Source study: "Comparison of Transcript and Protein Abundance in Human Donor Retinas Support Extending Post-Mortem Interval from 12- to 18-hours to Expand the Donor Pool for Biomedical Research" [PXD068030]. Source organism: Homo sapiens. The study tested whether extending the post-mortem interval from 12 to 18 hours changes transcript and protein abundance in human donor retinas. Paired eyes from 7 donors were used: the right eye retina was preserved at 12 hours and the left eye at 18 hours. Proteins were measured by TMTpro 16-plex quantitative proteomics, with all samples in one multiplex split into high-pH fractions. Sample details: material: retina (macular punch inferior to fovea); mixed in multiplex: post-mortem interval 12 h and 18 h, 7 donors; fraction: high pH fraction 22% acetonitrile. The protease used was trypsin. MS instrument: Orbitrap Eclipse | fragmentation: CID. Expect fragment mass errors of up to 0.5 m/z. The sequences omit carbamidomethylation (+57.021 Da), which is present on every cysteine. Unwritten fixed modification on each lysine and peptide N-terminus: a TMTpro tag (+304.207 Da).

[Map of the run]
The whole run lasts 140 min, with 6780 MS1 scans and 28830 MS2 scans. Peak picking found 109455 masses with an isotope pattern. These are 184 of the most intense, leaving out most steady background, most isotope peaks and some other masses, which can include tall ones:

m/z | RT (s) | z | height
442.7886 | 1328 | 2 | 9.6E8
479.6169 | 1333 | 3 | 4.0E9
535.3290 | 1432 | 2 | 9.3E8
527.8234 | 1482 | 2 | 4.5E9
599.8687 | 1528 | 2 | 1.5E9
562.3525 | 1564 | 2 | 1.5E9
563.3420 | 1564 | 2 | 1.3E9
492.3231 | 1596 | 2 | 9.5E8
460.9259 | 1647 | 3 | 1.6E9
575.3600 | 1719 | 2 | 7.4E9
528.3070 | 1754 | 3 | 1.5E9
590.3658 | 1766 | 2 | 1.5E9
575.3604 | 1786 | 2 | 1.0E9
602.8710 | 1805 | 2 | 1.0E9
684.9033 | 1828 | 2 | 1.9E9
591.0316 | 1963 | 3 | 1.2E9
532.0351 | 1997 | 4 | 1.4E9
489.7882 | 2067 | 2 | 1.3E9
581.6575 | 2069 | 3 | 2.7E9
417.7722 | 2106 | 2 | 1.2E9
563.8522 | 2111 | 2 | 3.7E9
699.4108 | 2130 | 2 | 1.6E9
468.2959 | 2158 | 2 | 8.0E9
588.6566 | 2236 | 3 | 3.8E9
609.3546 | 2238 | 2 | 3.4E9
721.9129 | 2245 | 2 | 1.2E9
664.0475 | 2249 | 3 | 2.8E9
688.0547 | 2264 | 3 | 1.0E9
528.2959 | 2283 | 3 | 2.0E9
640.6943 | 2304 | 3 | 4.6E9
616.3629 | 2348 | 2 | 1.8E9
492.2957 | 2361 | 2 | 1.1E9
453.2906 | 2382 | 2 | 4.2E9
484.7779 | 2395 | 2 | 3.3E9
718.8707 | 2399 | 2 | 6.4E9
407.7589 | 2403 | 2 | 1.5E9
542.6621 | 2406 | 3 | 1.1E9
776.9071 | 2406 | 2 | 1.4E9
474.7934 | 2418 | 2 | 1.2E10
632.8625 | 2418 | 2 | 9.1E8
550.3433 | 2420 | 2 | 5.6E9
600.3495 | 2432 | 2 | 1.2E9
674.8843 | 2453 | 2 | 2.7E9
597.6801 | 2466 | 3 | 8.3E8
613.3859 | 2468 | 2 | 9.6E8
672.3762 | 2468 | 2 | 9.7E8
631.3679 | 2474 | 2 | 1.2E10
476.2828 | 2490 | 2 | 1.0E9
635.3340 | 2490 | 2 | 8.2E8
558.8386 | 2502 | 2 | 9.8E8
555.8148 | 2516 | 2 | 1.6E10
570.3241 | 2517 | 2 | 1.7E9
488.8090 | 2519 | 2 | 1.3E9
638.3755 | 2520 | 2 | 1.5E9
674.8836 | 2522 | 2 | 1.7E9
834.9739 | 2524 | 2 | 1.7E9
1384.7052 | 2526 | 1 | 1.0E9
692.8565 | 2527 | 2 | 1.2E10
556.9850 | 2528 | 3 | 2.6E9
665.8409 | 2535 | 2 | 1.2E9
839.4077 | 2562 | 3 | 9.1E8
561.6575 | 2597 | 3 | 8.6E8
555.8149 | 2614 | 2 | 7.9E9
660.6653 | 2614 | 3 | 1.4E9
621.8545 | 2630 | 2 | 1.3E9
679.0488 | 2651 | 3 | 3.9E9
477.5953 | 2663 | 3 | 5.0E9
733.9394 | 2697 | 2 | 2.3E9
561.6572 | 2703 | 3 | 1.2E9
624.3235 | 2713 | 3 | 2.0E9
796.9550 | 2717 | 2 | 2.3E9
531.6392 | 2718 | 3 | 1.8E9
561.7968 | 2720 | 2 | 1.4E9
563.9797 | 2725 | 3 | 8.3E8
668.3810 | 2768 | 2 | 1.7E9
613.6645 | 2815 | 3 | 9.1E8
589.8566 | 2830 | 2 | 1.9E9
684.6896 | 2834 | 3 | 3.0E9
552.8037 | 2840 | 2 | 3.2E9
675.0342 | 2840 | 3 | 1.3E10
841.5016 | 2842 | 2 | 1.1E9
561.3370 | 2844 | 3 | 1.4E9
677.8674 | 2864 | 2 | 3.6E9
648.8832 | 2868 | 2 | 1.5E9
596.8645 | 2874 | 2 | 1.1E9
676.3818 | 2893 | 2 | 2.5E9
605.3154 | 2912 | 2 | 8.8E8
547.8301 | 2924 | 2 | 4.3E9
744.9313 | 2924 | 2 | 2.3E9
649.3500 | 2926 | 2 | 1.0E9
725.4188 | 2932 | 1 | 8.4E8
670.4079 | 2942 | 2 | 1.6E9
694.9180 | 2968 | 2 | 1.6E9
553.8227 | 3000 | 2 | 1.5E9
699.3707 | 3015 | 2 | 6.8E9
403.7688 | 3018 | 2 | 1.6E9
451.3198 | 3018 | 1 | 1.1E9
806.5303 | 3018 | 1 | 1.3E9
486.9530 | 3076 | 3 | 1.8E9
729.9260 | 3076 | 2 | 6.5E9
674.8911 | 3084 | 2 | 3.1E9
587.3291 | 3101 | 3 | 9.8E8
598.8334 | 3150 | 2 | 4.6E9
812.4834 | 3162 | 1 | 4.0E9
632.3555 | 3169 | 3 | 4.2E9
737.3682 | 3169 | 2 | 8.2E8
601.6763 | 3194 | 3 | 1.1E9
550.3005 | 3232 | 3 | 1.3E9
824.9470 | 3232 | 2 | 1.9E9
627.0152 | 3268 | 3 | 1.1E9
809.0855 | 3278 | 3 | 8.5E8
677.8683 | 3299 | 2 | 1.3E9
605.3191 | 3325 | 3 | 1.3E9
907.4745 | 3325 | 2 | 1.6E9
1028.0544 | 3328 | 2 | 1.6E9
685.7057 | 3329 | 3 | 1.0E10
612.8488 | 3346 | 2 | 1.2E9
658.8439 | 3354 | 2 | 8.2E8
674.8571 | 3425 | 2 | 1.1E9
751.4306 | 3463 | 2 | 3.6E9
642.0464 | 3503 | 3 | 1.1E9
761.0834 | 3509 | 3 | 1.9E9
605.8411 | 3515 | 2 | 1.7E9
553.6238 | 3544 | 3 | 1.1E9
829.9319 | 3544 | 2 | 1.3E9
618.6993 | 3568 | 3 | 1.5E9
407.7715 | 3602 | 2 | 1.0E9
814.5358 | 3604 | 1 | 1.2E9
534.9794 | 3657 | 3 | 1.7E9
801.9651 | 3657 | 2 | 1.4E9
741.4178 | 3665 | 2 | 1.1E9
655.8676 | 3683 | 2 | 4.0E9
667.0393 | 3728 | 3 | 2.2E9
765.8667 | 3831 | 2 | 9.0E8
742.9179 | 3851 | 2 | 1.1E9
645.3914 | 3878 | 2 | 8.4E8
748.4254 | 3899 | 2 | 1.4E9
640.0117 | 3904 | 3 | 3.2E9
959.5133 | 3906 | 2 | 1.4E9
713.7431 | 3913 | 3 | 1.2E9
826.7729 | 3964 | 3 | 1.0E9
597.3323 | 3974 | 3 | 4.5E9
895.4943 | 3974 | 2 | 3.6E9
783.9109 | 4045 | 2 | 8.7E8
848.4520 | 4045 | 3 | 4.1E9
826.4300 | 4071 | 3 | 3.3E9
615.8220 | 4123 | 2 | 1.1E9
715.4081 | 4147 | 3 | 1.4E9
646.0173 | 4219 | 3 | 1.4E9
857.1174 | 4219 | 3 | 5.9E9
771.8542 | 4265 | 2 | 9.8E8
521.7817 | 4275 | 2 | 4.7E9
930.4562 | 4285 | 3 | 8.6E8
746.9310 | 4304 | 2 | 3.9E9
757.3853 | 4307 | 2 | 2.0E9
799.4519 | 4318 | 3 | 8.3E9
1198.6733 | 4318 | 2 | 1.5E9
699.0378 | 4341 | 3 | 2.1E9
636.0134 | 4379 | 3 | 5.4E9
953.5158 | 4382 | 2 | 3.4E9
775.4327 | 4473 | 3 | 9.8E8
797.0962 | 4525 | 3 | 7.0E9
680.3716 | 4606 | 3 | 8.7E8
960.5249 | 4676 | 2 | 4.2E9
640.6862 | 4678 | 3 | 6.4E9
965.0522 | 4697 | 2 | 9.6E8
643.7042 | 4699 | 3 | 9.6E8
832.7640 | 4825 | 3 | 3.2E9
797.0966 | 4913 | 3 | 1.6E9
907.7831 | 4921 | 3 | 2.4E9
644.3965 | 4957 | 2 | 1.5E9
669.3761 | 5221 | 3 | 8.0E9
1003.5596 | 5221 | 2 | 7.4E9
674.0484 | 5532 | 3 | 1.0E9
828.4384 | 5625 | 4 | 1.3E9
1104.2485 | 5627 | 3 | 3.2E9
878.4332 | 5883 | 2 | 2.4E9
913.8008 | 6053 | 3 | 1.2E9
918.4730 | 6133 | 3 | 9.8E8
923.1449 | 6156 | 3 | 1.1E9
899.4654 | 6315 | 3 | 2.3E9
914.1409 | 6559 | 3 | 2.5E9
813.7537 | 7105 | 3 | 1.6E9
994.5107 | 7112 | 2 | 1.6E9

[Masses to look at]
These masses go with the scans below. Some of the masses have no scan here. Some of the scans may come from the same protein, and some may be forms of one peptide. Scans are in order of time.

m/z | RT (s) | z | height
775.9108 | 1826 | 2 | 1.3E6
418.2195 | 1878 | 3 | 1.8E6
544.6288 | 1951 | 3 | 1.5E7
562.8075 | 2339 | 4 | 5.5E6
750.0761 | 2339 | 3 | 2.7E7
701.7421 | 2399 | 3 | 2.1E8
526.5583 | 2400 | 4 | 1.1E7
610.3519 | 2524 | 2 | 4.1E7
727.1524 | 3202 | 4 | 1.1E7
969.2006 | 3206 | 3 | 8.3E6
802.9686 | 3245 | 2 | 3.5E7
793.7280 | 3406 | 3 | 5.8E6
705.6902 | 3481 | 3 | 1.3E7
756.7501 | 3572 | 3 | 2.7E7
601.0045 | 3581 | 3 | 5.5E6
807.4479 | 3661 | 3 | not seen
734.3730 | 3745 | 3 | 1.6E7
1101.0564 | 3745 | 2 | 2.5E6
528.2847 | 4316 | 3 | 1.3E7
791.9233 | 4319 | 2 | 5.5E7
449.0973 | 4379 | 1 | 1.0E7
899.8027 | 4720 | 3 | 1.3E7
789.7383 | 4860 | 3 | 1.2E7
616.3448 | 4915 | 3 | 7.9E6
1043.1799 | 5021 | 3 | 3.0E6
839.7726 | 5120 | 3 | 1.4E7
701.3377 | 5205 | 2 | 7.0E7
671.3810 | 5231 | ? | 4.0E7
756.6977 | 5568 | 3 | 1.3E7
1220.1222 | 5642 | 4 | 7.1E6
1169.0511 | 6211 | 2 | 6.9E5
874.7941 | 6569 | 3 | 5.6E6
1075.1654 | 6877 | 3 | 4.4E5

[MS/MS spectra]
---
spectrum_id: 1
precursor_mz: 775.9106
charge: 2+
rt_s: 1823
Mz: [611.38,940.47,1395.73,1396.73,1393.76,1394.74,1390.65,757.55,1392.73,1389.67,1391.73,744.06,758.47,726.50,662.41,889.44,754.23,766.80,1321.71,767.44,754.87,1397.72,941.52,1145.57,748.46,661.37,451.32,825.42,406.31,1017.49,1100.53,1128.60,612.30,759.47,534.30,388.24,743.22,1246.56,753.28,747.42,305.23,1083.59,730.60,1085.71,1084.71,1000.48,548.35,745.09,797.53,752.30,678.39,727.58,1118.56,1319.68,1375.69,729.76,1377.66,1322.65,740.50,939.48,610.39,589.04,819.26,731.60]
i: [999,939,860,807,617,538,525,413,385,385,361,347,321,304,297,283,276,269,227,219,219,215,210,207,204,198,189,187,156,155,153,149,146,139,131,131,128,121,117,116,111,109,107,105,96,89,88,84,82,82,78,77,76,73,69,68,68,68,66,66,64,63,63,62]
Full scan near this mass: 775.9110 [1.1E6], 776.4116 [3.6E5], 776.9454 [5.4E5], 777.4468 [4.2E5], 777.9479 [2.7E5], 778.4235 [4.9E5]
Ranked matches:
1) TQQYDCK - firm, 99%
Peak identities:
611.38	y2
940.47	b5
726.50	y3
662.41	b3
889.44	y4
766.80	p-H2O 2+
941.52	b5 13C
1145.57	y6
451.32	y1
825.42	b4
406.31	b1
1017.49	y5
1100.53	b6
1128.60	y6-NH3
612.30	y2 13C
534.30	b2
1083.59	b6-NH3
1000.48	y5-NH3
727.58	y3 13C

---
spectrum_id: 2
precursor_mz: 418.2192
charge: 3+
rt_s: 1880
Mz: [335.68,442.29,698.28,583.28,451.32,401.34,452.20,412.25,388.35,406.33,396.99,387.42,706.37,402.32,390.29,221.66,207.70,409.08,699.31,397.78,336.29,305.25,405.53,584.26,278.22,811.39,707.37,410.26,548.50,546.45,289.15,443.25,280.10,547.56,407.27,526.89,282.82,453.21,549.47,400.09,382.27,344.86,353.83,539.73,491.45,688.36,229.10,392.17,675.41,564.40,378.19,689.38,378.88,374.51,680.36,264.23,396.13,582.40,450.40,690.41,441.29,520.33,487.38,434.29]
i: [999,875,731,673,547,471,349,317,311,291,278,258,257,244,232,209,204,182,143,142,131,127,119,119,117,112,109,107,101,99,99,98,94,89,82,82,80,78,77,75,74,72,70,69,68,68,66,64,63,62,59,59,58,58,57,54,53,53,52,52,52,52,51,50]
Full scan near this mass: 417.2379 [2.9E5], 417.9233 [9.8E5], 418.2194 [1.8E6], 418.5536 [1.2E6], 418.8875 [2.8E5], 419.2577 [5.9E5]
Ranked matches:
1) HLDMYNR - firm, 99%
Peak identities:
335.68	b3 2+
442.29	b1
698.28	y5
583.28	y4
401.34	b4 2+
412.25	p-H2O 3+
406.33	y6 2+
221.66	b1 2+
699.31	y5 13C
584.26	y4 13C
278.22	b2 2+
811.39	y6
289.15	y2
443.25	b1 13C
539.73	b6 2+
434.29	y3-H2O

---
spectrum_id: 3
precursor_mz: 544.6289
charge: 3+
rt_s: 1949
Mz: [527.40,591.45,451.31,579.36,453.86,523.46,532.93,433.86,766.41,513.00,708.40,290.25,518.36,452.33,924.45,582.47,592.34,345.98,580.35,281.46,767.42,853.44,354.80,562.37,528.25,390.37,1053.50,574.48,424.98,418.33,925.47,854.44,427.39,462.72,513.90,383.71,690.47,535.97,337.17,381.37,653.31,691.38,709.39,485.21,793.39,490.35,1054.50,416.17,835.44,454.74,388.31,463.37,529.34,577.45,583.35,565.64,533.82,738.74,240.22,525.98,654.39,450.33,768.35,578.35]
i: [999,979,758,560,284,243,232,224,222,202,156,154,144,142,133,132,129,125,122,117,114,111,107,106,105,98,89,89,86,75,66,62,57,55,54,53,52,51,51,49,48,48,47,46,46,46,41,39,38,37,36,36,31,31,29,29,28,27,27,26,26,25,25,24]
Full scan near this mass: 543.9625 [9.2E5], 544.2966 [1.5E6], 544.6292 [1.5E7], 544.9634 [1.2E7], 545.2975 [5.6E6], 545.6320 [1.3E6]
Ranked matches:
1) SQSTSEQEK - good, 95%
Peak identities:
591.45	b8 2+
451.31	y1
579.36	a3
453.86	b6-H2O 2+ or y5-H2O 2+
708.40	y3 or b4
452.33	y1 13C
924.45	y5 or b6
582.47	b8-H2O 2+
580.35	y2
354.80	b4 2+ or y3 2+
562.37	y2-H2O

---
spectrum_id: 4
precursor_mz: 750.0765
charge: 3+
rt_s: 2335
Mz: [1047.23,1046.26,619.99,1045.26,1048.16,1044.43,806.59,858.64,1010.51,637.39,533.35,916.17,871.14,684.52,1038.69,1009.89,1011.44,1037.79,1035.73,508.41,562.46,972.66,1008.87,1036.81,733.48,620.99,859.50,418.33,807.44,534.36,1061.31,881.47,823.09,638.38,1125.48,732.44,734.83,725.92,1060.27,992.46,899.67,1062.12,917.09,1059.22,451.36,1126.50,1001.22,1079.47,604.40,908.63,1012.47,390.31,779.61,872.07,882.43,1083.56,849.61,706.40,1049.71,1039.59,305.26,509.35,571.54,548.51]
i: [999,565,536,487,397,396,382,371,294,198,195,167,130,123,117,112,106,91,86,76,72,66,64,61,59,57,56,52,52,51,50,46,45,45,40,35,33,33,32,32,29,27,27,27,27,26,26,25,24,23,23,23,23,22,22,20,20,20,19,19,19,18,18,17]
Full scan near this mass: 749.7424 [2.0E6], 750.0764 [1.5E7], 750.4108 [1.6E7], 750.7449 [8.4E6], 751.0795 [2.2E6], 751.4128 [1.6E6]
Ranked matches:
1) IDASKN(+0.98)EEDEGK - firm, 99%
Peak identities:
619.99	b6 2+
806.59	b9 2+
858.64	y10 2+
1010.51	y6
637.39	y3
533.35	b2
916.17	y11 2+
871.14	b10 2+
684.52	b7 2+
1011.44	y6 13C
508.41	y2
418.33	b1
534.36	b2 13C
881.47	y5
823.09	y9 2+
638.38	y3 13C
1125.48	y7
899.67	b11 2+
451.36	y1
1126.50	y7 13C
604.40	b3
390.31	a1
779.61	y8 2+
882.43	y5 13C
509.35	y2 13C

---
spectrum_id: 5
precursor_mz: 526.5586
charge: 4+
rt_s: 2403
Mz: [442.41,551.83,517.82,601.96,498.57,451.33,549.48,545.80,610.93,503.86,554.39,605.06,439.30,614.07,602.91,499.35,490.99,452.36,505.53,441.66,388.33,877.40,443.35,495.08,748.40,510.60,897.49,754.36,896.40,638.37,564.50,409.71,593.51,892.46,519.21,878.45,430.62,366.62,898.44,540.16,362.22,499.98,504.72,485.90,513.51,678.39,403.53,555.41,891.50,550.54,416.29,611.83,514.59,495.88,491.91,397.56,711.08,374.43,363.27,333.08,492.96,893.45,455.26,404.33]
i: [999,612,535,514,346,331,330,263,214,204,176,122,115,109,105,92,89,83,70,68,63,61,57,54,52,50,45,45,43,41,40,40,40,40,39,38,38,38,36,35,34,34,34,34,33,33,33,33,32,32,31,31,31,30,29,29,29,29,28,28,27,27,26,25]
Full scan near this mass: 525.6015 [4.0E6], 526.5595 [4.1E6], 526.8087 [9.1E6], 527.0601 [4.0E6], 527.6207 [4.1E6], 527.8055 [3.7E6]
Ranked matches:
1) VDDNEETIKK - firm, 99%
Peak identities:
442.41	y2 2+
601.96	b8-H2O 2+
451.33	y1
549.48	y4 2+
610.93	b8 2+
503.86	b6 2+
554.39	b7 2+
605.06	y5-H2O 2+
439.30	b5 2+
614.07	y5 2+
490.99	y7 3+
452.36	y1 13C
877.40	b5
748.40	b4
878.45	b5 13C

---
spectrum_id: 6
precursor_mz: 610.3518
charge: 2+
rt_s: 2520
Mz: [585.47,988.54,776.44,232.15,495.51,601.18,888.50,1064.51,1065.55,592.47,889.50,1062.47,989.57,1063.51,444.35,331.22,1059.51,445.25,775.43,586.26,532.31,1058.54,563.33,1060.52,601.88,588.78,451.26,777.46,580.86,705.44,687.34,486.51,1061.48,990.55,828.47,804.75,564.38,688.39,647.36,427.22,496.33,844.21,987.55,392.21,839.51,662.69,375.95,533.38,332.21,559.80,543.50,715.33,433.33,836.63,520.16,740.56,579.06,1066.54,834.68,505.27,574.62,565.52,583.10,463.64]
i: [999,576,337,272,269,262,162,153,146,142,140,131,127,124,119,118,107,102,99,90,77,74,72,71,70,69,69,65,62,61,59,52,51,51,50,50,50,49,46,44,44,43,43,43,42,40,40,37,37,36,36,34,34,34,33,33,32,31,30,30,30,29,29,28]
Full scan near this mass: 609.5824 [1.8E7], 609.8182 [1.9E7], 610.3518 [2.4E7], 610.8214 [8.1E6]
Ranked matches: not identified

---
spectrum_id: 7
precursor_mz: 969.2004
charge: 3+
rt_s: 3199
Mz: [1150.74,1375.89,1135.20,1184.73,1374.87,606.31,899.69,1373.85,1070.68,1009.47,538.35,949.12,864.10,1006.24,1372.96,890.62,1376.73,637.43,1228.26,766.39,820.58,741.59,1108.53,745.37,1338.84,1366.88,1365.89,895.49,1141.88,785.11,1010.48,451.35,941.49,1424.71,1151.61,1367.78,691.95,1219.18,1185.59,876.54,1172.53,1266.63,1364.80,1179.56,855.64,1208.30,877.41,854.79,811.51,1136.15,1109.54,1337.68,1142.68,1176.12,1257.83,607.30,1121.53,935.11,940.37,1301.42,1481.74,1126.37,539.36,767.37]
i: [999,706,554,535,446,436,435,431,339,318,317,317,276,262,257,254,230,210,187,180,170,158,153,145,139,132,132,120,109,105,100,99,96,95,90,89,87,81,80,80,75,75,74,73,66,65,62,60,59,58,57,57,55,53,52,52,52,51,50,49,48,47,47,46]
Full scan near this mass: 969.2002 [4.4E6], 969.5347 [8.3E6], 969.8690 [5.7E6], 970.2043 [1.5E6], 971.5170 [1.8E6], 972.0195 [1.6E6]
Ranked matches:
1) SVDNRPQAPLVSASAVNEEVSK - firm, 99%
Peak identities:
1150.74	y19 2+
1135.20	b19 2+
1184.73	b20 2+
606.31	b3
899.69	b15 2+
1070.68	b18 2+
1009.47	y6
538.35	y2
949.12	b16 2+
864.10	b14 2+
1006.24	b17 2+
890.62	b15-H2O 2+
637.43	y3
1228.26	b21 2+
766.39	y4
820.58	b13 2+
741.59	b11 2+
1108.53	y7
895.49	y5
785.11	b12 2+
1010.48	y6 13C
451.35	y1
1424.71	y11
691.95	b10 2+
1219.18	b21-H2O 2+
876.54	b5
1172.53	b8
1266.63	y9
1364.80	b10-H2O
1179.56	y8
1208.30	y20 2+
811.51	b13-H2O 2+
1109.54	y7 13C
1337.68	y10
1257.83	y21 2+
607.30	b3 13C
1481.74	b11
539.36	y2 13C
767.37	y4 13C

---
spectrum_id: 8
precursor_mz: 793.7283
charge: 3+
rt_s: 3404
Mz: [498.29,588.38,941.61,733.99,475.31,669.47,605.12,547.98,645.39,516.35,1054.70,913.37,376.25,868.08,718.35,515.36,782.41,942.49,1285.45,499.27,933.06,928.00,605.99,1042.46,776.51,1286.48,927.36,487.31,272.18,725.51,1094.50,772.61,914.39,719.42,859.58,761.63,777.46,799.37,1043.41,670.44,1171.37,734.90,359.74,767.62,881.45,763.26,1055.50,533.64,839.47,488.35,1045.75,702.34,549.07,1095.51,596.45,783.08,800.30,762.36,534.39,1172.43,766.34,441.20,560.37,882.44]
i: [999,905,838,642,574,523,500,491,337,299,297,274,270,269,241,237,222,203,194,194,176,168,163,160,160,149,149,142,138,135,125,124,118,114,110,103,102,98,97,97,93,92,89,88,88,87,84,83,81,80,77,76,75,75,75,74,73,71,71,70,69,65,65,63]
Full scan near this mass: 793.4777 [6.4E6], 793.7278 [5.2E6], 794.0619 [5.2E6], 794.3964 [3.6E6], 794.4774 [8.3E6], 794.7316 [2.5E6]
Ranked matches:
1) YHIYNVNEENPGFPEPR - firm, 99%
Peak identities:
498.29	y4
941.61	b13 2+
733.99	b9 2+
669.47	b8 2+
605.12	b2 or b7 2+
547.98	b6 2+
645.39	y5
1054.70	b15 2+
913.37	y8
868.08	b12 2+
718.35	b3
1285.45	y11
499.27	y4 13C
1042.46	y9
1286.48	y11 13C
272.18	y2
1094.50	b6
914.39	y8 13C
719.42	b3 13C
799.37	y7
1043.41	y9 13C
1171.37	y10
359.74	b3 2+
881.45	b4
839.47	b11 2+
702.34	y6
1095.51	b6 13C
1172.43	y10 13C
441.20	b4 2+
882.44	b4 13C

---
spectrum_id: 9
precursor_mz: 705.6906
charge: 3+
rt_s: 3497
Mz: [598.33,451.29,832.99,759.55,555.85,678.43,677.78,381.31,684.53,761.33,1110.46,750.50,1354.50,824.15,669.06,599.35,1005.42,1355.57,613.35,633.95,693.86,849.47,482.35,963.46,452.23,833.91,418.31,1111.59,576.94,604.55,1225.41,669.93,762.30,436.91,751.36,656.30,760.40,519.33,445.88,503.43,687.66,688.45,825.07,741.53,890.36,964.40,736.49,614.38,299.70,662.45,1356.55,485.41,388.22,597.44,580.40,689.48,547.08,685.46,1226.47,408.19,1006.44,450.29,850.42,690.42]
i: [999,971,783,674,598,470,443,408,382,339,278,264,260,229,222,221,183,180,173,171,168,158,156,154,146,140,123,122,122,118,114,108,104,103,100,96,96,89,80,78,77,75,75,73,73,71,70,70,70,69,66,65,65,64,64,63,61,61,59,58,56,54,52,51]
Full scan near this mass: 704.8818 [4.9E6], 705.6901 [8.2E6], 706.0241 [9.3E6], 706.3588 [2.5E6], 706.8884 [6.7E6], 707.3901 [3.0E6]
Ranked matches:
1) LTN(+0.98)SQNFDEYM(+15.99)K - fair, 70%
2) LTNSQ(+0.98)NFDEYM(+15.99)K - speculative, 15%
3) LTNSQN(+0.98)FDEYM(+15.99)K - speculative, 5%
The fragments leave the site open.
Peak identities (top candidate):
598.33	y2
451.29	y1
832.99	b11 2+
759.55	b10 2+
555.85	b7 2+
677.78	b9 2+
381.31	y3 2+
761.33	y3
1110.46	b7
750.50	b10-H2O 2+
1354.50	b9
669.06	b9-H2O 2+
599.35	y2 13C
1005.42	y5
1355.57	b9 13C
613.35	b8 2+
633.95	y7 2+
849.47	y11 2+ or b5
482.35	b6 2+
963.46	b6
452.23	y1 13C
418.31	b1
1111.59	b7 13C
576.94	y6 2+
1225.41	b8
762.30	y3 13C
519.33	b2
445.88	y4 2+
503.43	y5 2+
741.53	y9 2+
890.36	y4
964.40	b6 13C
299.70	y2 2+
1226.47	b8 13C
1006.44	y5 13C

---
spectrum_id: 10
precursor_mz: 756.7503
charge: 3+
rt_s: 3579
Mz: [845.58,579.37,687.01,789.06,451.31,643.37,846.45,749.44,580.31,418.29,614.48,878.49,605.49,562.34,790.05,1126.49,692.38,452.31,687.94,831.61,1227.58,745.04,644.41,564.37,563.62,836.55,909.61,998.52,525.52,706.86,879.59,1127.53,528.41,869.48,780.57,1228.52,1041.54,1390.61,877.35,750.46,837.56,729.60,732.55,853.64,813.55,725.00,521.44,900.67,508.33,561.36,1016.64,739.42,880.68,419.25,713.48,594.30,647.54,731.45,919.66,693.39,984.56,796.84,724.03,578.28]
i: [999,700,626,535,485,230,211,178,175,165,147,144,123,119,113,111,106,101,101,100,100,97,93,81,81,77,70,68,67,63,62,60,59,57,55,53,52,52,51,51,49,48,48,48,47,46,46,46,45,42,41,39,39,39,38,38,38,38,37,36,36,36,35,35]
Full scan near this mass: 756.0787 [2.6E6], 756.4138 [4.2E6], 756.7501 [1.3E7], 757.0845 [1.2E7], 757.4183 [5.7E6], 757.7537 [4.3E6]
Ranked matches:
1) LPQPEEGATYEGIQK - good, 95%
2) IPQPEEGATYEGIQK - speculative, 5%
The I/L forms fit the peaks equally well.
Peak identities (top candidate):
845.58	b13 2+
579.37	y2
687.01	b10-H2O 2+
789.06	b12 2+
451.31	y1
643.37	b3
749.44	y4
580.31	y2 13C
418.29	b1
614.48	b9 2+
878.49	y5
605.49	b9-H2O 2+
562.34	y2-NH3
1126.49	b8
692.38	y3
452.31	y1 13C
1227.58	b9
644.41	b3 13C
563.62	b8 2+ or y7-NH3 2+
909.61	b14 2+
998.52	b6
879.59	y5 13C
1127.53	b8 13C
528.41	b7 2+
869.48	b5
1228.52	b9 13C
1041.54	y6
1390.61	b10
877.35	y13 2+
750.46	y4 13C
813.55	y12 2+
521.44	y6 2+
561.36	y2-H2O
419.25	b1 13C
731.45	y4-H2O
693.39	y3 13C

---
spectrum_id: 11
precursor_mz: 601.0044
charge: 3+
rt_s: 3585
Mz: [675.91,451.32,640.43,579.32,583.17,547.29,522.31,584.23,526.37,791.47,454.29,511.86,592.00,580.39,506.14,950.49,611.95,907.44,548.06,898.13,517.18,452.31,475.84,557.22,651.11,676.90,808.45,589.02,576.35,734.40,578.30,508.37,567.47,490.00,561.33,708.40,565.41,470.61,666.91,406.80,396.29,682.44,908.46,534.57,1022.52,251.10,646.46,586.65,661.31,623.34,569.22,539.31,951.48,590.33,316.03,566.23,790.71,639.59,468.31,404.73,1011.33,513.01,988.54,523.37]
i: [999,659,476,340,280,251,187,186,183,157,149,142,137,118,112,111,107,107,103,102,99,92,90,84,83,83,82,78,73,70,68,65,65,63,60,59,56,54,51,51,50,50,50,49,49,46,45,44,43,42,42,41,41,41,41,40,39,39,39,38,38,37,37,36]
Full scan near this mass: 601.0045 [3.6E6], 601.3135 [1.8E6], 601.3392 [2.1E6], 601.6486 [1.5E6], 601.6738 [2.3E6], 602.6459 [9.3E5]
Ranked matches:
1) IGGEFVDAEGAK - firm, 99%
Peak identities:
675.91	b11 2+
451.32	y1
640.43	b10 2+
579.32	y3
547.29	b8 2+
522.31	y2
454.29	b6 2+
511.86	b7 2+
580.39	y3 13C
611.95	b9 2+
907.44	b6
452.31	y1 13C
808.45	b5
561.33	y3-H2O
708.40	y4
908.46	b6 13C
1022.52	b7
661.31	b4
523.37	y2 13C

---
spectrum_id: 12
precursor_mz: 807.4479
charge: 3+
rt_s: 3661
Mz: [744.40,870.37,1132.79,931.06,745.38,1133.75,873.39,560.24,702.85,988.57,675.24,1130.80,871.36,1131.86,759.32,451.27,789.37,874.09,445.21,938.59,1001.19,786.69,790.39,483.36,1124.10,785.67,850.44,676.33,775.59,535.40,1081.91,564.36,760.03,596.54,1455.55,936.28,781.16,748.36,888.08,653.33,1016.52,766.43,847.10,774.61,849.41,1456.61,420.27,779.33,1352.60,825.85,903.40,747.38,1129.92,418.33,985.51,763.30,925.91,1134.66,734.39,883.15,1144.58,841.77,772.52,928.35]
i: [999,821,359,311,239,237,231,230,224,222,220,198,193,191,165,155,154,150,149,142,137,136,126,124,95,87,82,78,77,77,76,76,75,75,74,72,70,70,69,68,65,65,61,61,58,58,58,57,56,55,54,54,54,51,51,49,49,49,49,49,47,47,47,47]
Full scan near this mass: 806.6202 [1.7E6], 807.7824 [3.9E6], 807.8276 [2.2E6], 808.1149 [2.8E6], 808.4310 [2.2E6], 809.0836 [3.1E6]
Ranked matches:
1) DLKPENVLLDN(+0.98)DGNVR - firm, 99%
Peak identities:
931.06	b11 2+
873.39	b10 2+
560.24	y5
702.85	b7 2+
988.57	b12 2+
675.24	y6
759.32	b8 2+
445.21	y4
1001.19	y15 2+
483.36	b3 2+
1124.10	b15 2+
676.33	y6 13C
596.54	b5 2+
1455.55	y13
653.33	b6 2+
1016.52	y9
1456.61	y13 13C
420.27	b1
903.40	y8

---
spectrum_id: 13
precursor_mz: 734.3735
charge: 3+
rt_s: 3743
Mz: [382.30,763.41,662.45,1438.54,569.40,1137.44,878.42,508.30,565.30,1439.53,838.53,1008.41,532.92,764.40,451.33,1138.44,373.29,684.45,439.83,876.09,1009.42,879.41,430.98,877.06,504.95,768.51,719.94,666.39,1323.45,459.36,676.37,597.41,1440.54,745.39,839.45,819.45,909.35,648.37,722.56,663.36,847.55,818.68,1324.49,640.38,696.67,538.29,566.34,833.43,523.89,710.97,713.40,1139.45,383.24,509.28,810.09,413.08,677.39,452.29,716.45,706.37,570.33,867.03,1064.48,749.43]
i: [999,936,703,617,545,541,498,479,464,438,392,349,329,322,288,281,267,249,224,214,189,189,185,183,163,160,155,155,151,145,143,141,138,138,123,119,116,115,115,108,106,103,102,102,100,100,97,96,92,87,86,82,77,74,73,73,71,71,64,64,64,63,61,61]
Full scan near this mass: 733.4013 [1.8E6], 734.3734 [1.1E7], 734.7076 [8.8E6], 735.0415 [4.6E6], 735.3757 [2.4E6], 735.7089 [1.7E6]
Ranked matches:
1) VEDTCVEWDPTGGK - firm, 99%
Peak identities:
382.30	y5 2+
763.41	y5
662.45	b8 2+
1438.54	b9
569.40	b7 2+
1137.44	b7
878.42	y6
508.30	y2
565.30	y3
1439.53	b9 13C
838.53	b12-H2O 2+
1008.41	b6
532.92	y7 2+
764.40	y5 13C
451.33	y1
1138.44	b7 13C
439.83	y6 2+
876.09	b13 2+
1009.42	b6 13C
879.41	y6 13C
768.51	b10 2+ or y11-H2O 2+
719.94	b9 2+
666.39	y4
1323.45	b8
597.41	y8 2+
745.39	y5-H2O
909.35	b5
648.37	b3 or y4-H2O
847.55	b12 2+
818.68	b11 2+
1324.49	b8 13C
566.34	y3 13C
523.89	y7-H2O 2+
710.97	b9-H2O 2+
509.28	y2 13C
810.09	b11-H2O 2+
452.29	y1 13C
867.03	b13-H2O 2+
1064.48	y7
749.43	b4

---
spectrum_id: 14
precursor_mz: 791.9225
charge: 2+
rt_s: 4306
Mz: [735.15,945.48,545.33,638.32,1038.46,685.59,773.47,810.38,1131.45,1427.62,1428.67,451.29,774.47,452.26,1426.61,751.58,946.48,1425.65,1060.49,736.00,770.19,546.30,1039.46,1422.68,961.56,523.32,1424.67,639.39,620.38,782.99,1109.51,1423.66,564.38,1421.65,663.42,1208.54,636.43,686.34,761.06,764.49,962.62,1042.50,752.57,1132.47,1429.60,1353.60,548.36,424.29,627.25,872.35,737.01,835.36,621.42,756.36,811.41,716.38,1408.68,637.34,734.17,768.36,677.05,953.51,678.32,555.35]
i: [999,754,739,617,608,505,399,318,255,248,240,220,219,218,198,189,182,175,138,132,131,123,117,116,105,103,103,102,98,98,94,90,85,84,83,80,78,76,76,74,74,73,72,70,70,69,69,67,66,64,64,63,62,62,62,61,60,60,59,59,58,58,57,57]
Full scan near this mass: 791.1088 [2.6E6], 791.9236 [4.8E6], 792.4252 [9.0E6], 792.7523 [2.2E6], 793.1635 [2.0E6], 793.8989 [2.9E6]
Ranked matches:
1) FADGDLDAVLSR - firm, 99%
Peak identities:
945.48	y9
545.33	y5
638.32	b3
1038.46	b7
773.47	y7
810.38	b5
1131.45	y11
774.47	y7 13C
452.26	b1
946.48	y9 13C
1060.49	y10
546.30	y5 13C
1039.46	b7 13C
523.32	b2
639.39	b3 13C
620.38	b3-H2O
782.99	p-H2O 2+
1109.51	b8
1208.54	b9
1042.50	y10-H2O
1132.47	y11 13C
424.29	a1
756.36	y7-NH3
811.41	b5 13C
1408.68	b11
678.32	b4-NH3

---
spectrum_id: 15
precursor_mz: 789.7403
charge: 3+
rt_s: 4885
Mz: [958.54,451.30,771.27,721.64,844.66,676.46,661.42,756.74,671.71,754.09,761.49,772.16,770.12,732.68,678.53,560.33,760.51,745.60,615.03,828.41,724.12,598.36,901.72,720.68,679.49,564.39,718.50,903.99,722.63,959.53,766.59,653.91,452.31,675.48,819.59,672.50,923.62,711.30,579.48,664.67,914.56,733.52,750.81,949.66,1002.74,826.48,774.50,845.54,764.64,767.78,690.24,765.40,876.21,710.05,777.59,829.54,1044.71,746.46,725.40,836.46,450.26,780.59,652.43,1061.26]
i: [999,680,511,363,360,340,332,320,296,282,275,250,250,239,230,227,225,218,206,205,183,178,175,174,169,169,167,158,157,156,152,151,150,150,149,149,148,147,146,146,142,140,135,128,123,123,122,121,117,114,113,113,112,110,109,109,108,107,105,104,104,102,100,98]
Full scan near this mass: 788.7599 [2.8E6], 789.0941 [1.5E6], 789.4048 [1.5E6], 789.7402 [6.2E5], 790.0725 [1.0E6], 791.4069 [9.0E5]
Ranked matches: no peptide assigned

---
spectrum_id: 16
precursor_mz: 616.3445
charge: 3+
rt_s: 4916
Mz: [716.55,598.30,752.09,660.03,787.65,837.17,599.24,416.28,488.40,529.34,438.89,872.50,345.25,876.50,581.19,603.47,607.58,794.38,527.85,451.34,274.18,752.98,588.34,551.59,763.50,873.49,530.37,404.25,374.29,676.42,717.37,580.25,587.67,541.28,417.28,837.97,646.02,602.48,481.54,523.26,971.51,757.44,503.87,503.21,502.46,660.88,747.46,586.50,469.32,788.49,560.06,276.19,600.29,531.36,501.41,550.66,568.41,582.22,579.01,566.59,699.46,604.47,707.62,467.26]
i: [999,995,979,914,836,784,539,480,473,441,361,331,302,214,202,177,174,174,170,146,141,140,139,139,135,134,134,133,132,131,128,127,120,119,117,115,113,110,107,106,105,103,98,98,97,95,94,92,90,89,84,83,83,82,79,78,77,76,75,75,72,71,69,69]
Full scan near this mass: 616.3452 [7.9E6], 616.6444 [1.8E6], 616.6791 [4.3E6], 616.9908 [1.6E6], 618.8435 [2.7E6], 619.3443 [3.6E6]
Ranked matches:
1) VSGQAEVDDILAAVR - good, 90%
Peak identities:
716.55	b11 2+
752.09	b12 2+
660.03	b10 2+
787.65	b13 2+
837.17	b14 2+
416.28	y4
488.40	b7 2+
529.34	y5
438.89	b6 2+
872.50	y8
345.25	y3
876.50	b6
603.47	b9 2+
274.18	y2
873.49	y8 13C
404.25	b1
676.42	b4
417.28	y4 13C
971.51	y9
757.44	y7
747.46	b5
586.50	y11 2+
550.66	y10 2+
707.62	b11-H2O 2+

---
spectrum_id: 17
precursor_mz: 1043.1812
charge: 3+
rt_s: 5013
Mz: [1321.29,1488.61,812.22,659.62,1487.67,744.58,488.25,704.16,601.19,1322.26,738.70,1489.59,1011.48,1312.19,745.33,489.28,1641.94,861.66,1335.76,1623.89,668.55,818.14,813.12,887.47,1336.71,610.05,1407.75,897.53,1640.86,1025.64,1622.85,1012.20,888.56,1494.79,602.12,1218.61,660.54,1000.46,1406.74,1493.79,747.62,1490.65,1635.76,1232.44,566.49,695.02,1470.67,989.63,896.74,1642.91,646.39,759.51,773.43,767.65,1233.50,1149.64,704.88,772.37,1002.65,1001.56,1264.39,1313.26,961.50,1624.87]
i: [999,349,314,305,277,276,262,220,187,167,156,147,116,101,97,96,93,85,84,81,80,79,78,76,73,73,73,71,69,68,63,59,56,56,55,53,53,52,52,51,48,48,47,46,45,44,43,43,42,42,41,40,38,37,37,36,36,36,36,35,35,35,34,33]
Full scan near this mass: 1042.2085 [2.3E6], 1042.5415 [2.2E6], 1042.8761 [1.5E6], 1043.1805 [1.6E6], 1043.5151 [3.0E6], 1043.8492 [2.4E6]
Ranked matches:
1) LLDLSDSTSVASFPSADETDGNLPESR - firm, 99%
Peak identities:
812.22	b13-H2O 2+
1487.67	y14
744.58	y14 2+
488.25	y4
704.16	b11 2+
601.19	y5
489.28	y4 13C
861.66	y16 2+
1335.76	b10
668.55	b10 2+
887.47	y8
1336.71	b10 13C
1640.86	b13
1622.85	b13-H2O
888.56	y8 13C
1494.79	b12 13C
602.12	y5 13C
1218.61	b9-H2O
1406.74	b11
1493.79	b12
1470.67	y14-NH3
646.39	b3
759.51	b4
1149.64	b8
772.37	y7
961.50	b6

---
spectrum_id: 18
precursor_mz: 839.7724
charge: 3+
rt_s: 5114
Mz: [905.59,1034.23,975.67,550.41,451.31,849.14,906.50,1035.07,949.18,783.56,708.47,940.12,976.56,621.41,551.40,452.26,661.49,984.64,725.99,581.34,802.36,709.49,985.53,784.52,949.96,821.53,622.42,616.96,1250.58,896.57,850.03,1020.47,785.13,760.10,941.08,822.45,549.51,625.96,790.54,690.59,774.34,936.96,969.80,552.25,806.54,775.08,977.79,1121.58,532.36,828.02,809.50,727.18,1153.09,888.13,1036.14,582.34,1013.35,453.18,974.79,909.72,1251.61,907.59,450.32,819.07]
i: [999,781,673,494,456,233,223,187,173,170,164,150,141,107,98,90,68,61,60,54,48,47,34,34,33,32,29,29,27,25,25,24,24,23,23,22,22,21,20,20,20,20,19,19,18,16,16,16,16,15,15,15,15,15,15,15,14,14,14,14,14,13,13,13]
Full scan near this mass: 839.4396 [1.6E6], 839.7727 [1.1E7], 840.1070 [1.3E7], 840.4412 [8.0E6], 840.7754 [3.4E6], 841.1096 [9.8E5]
Ranked matches:
1) FEPQVDTEAEDMISAVK - firm, 99%
Peak identities:
905.59	b13 2+ or b5
1034.23	b16 2+
975.67	b15-H2O 2+
550.41	y2
451.31	y1
849.14	b12 2+
949.18	b14 2+
783.56	b11 2+
708.47	y4
940.12	b14-H2O 2+
621.41	y3
551.40	y2 13C
661.49	b9 2+
984.64	b15 2+
725.99	b10 2+
581.34	b2
709.49	y4 13C
821.53	y5
622.42	y3 13C
616.96	b8-H2O 2+
1250.58	b8
896.57	b13-H2O 2+
1020.47	b6
582.34	b2 13C
1251.61	b8 13C

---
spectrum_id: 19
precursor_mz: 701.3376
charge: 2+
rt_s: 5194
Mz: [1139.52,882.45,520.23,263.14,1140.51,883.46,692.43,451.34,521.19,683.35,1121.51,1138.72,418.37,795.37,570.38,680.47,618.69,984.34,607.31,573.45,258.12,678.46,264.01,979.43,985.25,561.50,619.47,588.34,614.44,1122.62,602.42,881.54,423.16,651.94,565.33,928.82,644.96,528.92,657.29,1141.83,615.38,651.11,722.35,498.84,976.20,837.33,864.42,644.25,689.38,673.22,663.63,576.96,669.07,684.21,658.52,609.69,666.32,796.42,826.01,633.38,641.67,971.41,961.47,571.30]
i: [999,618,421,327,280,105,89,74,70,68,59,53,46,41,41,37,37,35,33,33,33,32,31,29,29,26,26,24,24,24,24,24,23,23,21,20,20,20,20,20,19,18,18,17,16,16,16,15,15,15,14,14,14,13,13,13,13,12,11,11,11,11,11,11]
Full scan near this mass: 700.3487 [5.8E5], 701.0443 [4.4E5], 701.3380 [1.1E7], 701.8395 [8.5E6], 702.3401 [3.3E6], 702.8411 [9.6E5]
Ranked matches:
1) IFDDSPCPF - firm, 99%
Peak identities:
1139.52	b7
882.45	b5
520.23	y4
263.14	y2
1140.51	b7 13C
883.46	b5 13C
692.43	p-H2O 2+
521.19	y4 13C
1121.51	b7-H2O
418.37	b1
795.37	b4
680.47	b3
984.34	y8
607.31	y5
979.43	b6
1122.62	b7-H2O 13C
423.16	y3
565.33	b2
796.42	b4 13C

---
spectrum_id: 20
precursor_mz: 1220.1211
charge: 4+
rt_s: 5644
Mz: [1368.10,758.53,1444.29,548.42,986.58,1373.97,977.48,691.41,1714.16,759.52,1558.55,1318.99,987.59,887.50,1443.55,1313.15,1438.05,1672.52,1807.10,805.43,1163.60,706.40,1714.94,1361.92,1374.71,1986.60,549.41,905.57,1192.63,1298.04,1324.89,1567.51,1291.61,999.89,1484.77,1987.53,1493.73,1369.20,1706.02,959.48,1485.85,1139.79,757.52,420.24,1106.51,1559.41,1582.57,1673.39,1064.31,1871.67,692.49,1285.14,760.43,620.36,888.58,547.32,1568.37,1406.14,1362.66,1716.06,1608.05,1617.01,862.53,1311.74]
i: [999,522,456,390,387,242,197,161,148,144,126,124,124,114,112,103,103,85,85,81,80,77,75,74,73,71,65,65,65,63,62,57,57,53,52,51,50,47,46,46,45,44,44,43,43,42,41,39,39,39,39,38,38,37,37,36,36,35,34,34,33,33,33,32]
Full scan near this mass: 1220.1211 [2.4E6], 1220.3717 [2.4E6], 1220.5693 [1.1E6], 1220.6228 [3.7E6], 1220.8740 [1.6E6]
Ranked matches:
1) DTVAPVVPDLSSDIDTSNFDDLEEDKGEEETFPIPK picked at isotope +1 - good, 85%
Peak identities:
758.53	y4
548.42	y2
986.58	b7
1373.97	y18 2+
977.48	y20-H2O 3+ or y20-NH3 3+
691.41	b4
1714.16	b26 2+
759.52	y4 13C
987.59	b7 13C
887.50	b6
1807.10	b28 2+
549.41	y2 13C
905.57	y5
1485.85	b12
1139.79	b19 2+
420.24	b1
1582.57	y22 2+
1064.31	y13 2+
1871.67	b29 2+
692.49	b4 13C
620.36	b3
1311.74	b10

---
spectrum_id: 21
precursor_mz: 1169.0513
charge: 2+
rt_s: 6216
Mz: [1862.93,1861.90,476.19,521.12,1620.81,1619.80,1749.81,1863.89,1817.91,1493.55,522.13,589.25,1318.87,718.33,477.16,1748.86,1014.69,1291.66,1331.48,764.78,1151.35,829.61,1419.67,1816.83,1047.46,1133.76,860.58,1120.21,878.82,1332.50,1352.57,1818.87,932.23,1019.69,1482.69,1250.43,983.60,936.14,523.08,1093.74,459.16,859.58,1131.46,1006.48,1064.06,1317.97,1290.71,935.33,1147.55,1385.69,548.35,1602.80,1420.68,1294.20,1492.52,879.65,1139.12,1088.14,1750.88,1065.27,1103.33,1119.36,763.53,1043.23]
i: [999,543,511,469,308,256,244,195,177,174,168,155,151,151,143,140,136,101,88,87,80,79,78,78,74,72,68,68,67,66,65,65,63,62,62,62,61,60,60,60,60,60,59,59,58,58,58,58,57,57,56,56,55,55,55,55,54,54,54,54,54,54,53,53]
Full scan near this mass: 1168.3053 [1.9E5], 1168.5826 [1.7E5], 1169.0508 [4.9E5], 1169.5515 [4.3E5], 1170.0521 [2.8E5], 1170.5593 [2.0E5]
Ranked matches:
1) EYFGGFGEVESIELPMDN - good, 85%
Peak identities:
1861.90	b14
476.19	y4
1620.81	b12 13C
1619.80	b12
589.25	y5
718.33	y6
477.16	y4 13C
1748.86	b13
1419.67	b10
1047.46	y9
459.16	y4-NH3
1290.71	b9
1602.80	b12-NH3
1420.68	b10 13C

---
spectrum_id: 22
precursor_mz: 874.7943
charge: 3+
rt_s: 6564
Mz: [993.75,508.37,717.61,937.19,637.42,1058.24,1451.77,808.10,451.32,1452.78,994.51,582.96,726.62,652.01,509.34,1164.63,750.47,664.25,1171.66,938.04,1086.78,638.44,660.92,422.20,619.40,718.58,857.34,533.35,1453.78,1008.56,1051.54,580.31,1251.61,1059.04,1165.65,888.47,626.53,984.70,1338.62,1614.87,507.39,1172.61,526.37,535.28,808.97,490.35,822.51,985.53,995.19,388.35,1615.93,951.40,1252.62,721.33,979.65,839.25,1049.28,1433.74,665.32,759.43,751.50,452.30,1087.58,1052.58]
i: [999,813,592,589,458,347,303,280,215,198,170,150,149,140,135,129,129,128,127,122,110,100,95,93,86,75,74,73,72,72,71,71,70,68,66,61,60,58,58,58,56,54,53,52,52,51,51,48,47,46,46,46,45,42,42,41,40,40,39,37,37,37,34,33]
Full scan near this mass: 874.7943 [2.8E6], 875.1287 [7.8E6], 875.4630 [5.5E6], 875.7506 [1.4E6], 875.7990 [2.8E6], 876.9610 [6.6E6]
Ranked matches:
1) DLPEEYLSSIYEEIEGK - firm, 99%
Peak identities:
993.75	b14 2+
508.37	y2
717.61	b10-H2O 2+
937.19	b13 2+
637.42	y3
1058.24	b15 2+
1451.77	b10
808.10	b11 2+
451.32	y1
1452.78	b10 13C
582.96	b7 2+
726.62	b10 2+
509.34	y2 13C
1164.63	b7
750.47	y4
1171.66	y7
1086.78	b16 2+
638.44	y3 13C
660.92	b9-H2O 2+
619.40	y3-H2O
533.35	b2
1008.56	y6
1051.54	b6
1251.61	b8
1165.65	b7 13C
888.47	b5
626.53	b8 2+
984.70	b14-H2O 2+
1338.62	b9
1614.87	b11
1172.61	y7 13C
490.35	y2-H2O
1615.93	b11 13C
1252.62	b8 13C
1433.74	b10-H2O
759.43	b4
751.50	y4 13C
452.30	y1 13C
1052.58	b6 13C

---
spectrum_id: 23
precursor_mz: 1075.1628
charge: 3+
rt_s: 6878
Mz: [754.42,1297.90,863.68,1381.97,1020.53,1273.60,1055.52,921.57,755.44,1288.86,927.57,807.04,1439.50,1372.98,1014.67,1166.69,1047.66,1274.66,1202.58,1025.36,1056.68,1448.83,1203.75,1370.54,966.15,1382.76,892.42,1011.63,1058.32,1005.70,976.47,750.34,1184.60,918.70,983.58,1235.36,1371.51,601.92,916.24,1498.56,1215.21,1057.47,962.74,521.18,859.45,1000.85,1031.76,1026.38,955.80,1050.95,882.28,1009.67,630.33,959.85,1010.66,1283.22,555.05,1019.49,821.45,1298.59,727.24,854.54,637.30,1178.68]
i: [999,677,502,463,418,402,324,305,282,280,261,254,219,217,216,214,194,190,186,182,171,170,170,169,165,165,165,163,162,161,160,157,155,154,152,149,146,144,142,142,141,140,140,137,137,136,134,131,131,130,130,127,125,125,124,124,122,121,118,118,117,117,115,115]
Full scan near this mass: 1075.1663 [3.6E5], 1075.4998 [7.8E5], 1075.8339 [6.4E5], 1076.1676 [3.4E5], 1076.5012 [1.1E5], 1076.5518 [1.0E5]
Ranked matches:
1) GYAGTP(+15.99)GFMAPELLQGEEYDFSVDYF - fair, 75%
2) GYAGTPGFM(+15.99)APELLQGEEYDFSVDYF - speculative, 15%
The fragments leave the site open.
Peak identities (top candidate):
754.42	b5
1297.90	b21 2+
863.68	b14 2+
1381.97	b23-H2O 2+
1020.53	b17 2+
1273.60	b10
1055.52	y8
755.44	b5 13C
927.57	b15 2+
807.04	b13 2+
1166.69	b19 2+
1274.66	b10 13C
1202.58	b9
1056.68	y8 13C
1203.75	b9 13C
1370.54	y11
892.42	y7
1184.60	b9-H2O or y9
1371.51	y11 13C
1498.56	y12
1215.21	b20-H2O 2+
630.33	y5
854.54	b14-H2O 2+

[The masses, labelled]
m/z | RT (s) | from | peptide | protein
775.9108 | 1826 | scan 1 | TQQYDCK | BCR
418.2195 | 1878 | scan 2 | HLDMYNR | NDUFB8
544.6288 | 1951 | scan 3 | SQSTSEQEK | BCR
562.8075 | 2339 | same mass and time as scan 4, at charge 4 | IDASKN(+0.98)EEDEGK | a variant or close relative of HNRNPD
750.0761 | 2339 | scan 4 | IDASKN(+0.98)EEDEGK | a variant or close relative of HNRNPD
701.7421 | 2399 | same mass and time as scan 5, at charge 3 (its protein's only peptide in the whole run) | VDDNEETIKK | AK1 (rests on one peptide)
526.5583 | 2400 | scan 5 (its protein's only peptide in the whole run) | VDDNEETIKK | AK1 (rests on one peptide)
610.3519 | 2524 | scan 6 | unknown | -
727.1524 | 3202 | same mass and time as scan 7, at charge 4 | SVDNRPQAPLVSASAVNEEVSK | ARFGEF1
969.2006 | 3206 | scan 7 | SVDNRPQAPLVSASAVNEEVSK | ARFGEF1
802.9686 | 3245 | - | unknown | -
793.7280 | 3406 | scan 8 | YHIYNVNEENPGFPEPR | GRK1
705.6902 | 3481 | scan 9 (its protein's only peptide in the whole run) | LTN(+0.98)SQNFDEYM(+15.99)K (site uncertain) | FABP7 (rests on one peptide)
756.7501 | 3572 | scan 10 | LPQPEEGATYEGIQK | ALDH1L1 (or a close relative)
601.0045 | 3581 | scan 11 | IGGEFVDAEGAK | ALDH1L1
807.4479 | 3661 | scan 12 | DLKPENVLLDN(+0.98)DGNVR | GRK1
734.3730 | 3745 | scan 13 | VEDTCVEWDPTGGK | FSD1L
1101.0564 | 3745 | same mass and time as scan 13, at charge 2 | VEDTCVEWDPTGGK | FSD1L
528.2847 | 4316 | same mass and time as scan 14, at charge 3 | FADGDLDAVLSR | ALDH1L1
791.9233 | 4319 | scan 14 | FADGDLDAVLSR | ALDH1L1
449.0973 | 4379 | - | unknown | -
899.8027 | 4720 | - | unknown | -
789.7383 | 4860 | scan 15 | unknown | -
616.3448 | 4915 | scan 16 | VSGQAEVDDILAAVR | SCLY
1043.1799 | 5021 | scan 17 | LLDLSDSTSVASFPSADETDGNLPESR | ROCK1
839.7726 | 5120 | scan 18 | FEPQVDTEAEDMISAVK | BAZ1B
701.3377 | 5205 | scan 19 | IFDDSPCPF | SLC44A2 (or a close relative)
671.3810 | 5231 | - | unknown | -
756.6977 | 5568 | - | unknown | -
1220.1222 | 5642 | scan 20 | DTVAPVVPDLSSDIDTSNFDDLEEDKGEEETFPIPK picked at isotope +1 | ROCK1
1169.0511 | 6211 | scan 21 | EYFGGFGEVESIELPMDN | HNRNPD
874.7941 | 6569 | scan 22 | DLPEEYLSSIYEEIEGK | ARFGEF2
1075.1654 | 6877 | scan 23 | GYAGTP(+15.99)GFMAPELLQGEEYDFSVDYF (site uncertain) | GRK1

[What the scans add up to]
- Scans 1 and 3: 2 peptides of Breakpoint cluster region protein (BCR, P11274). These scans cover residues 299-307 and 748-754 of its 1271 residues.
- Scans 4 and 21: 2 peptides of Heterogeneous nuclear ribonucleoprotein D0 (HNRNPD, Q14103) or of its close relatives.
- Scans 8, 12 and 23: 3 peptides of Rhodopsin kinase GRK1 (GRK1, Q15835). These scans cover residues 277-293, 317-332 and 351-376 of its 563 residues.
- Scans 10, 11 and 14: 3 peptides of Cytosolic 10-formyltetrahydrofolate dehydrogenase (ALDH1L1, O75891). These scans cover residues 191-205, 426-437 and 815-826 of its 902 residues. 1 of the peptides could also come from a close relative.
- Scans 17 and 20: 2 peptides of Rho-associated protein kinase 1 (ROCK1, Q13464). These scans cover residues 350-385 and 1094-1120 of its 1354 residues.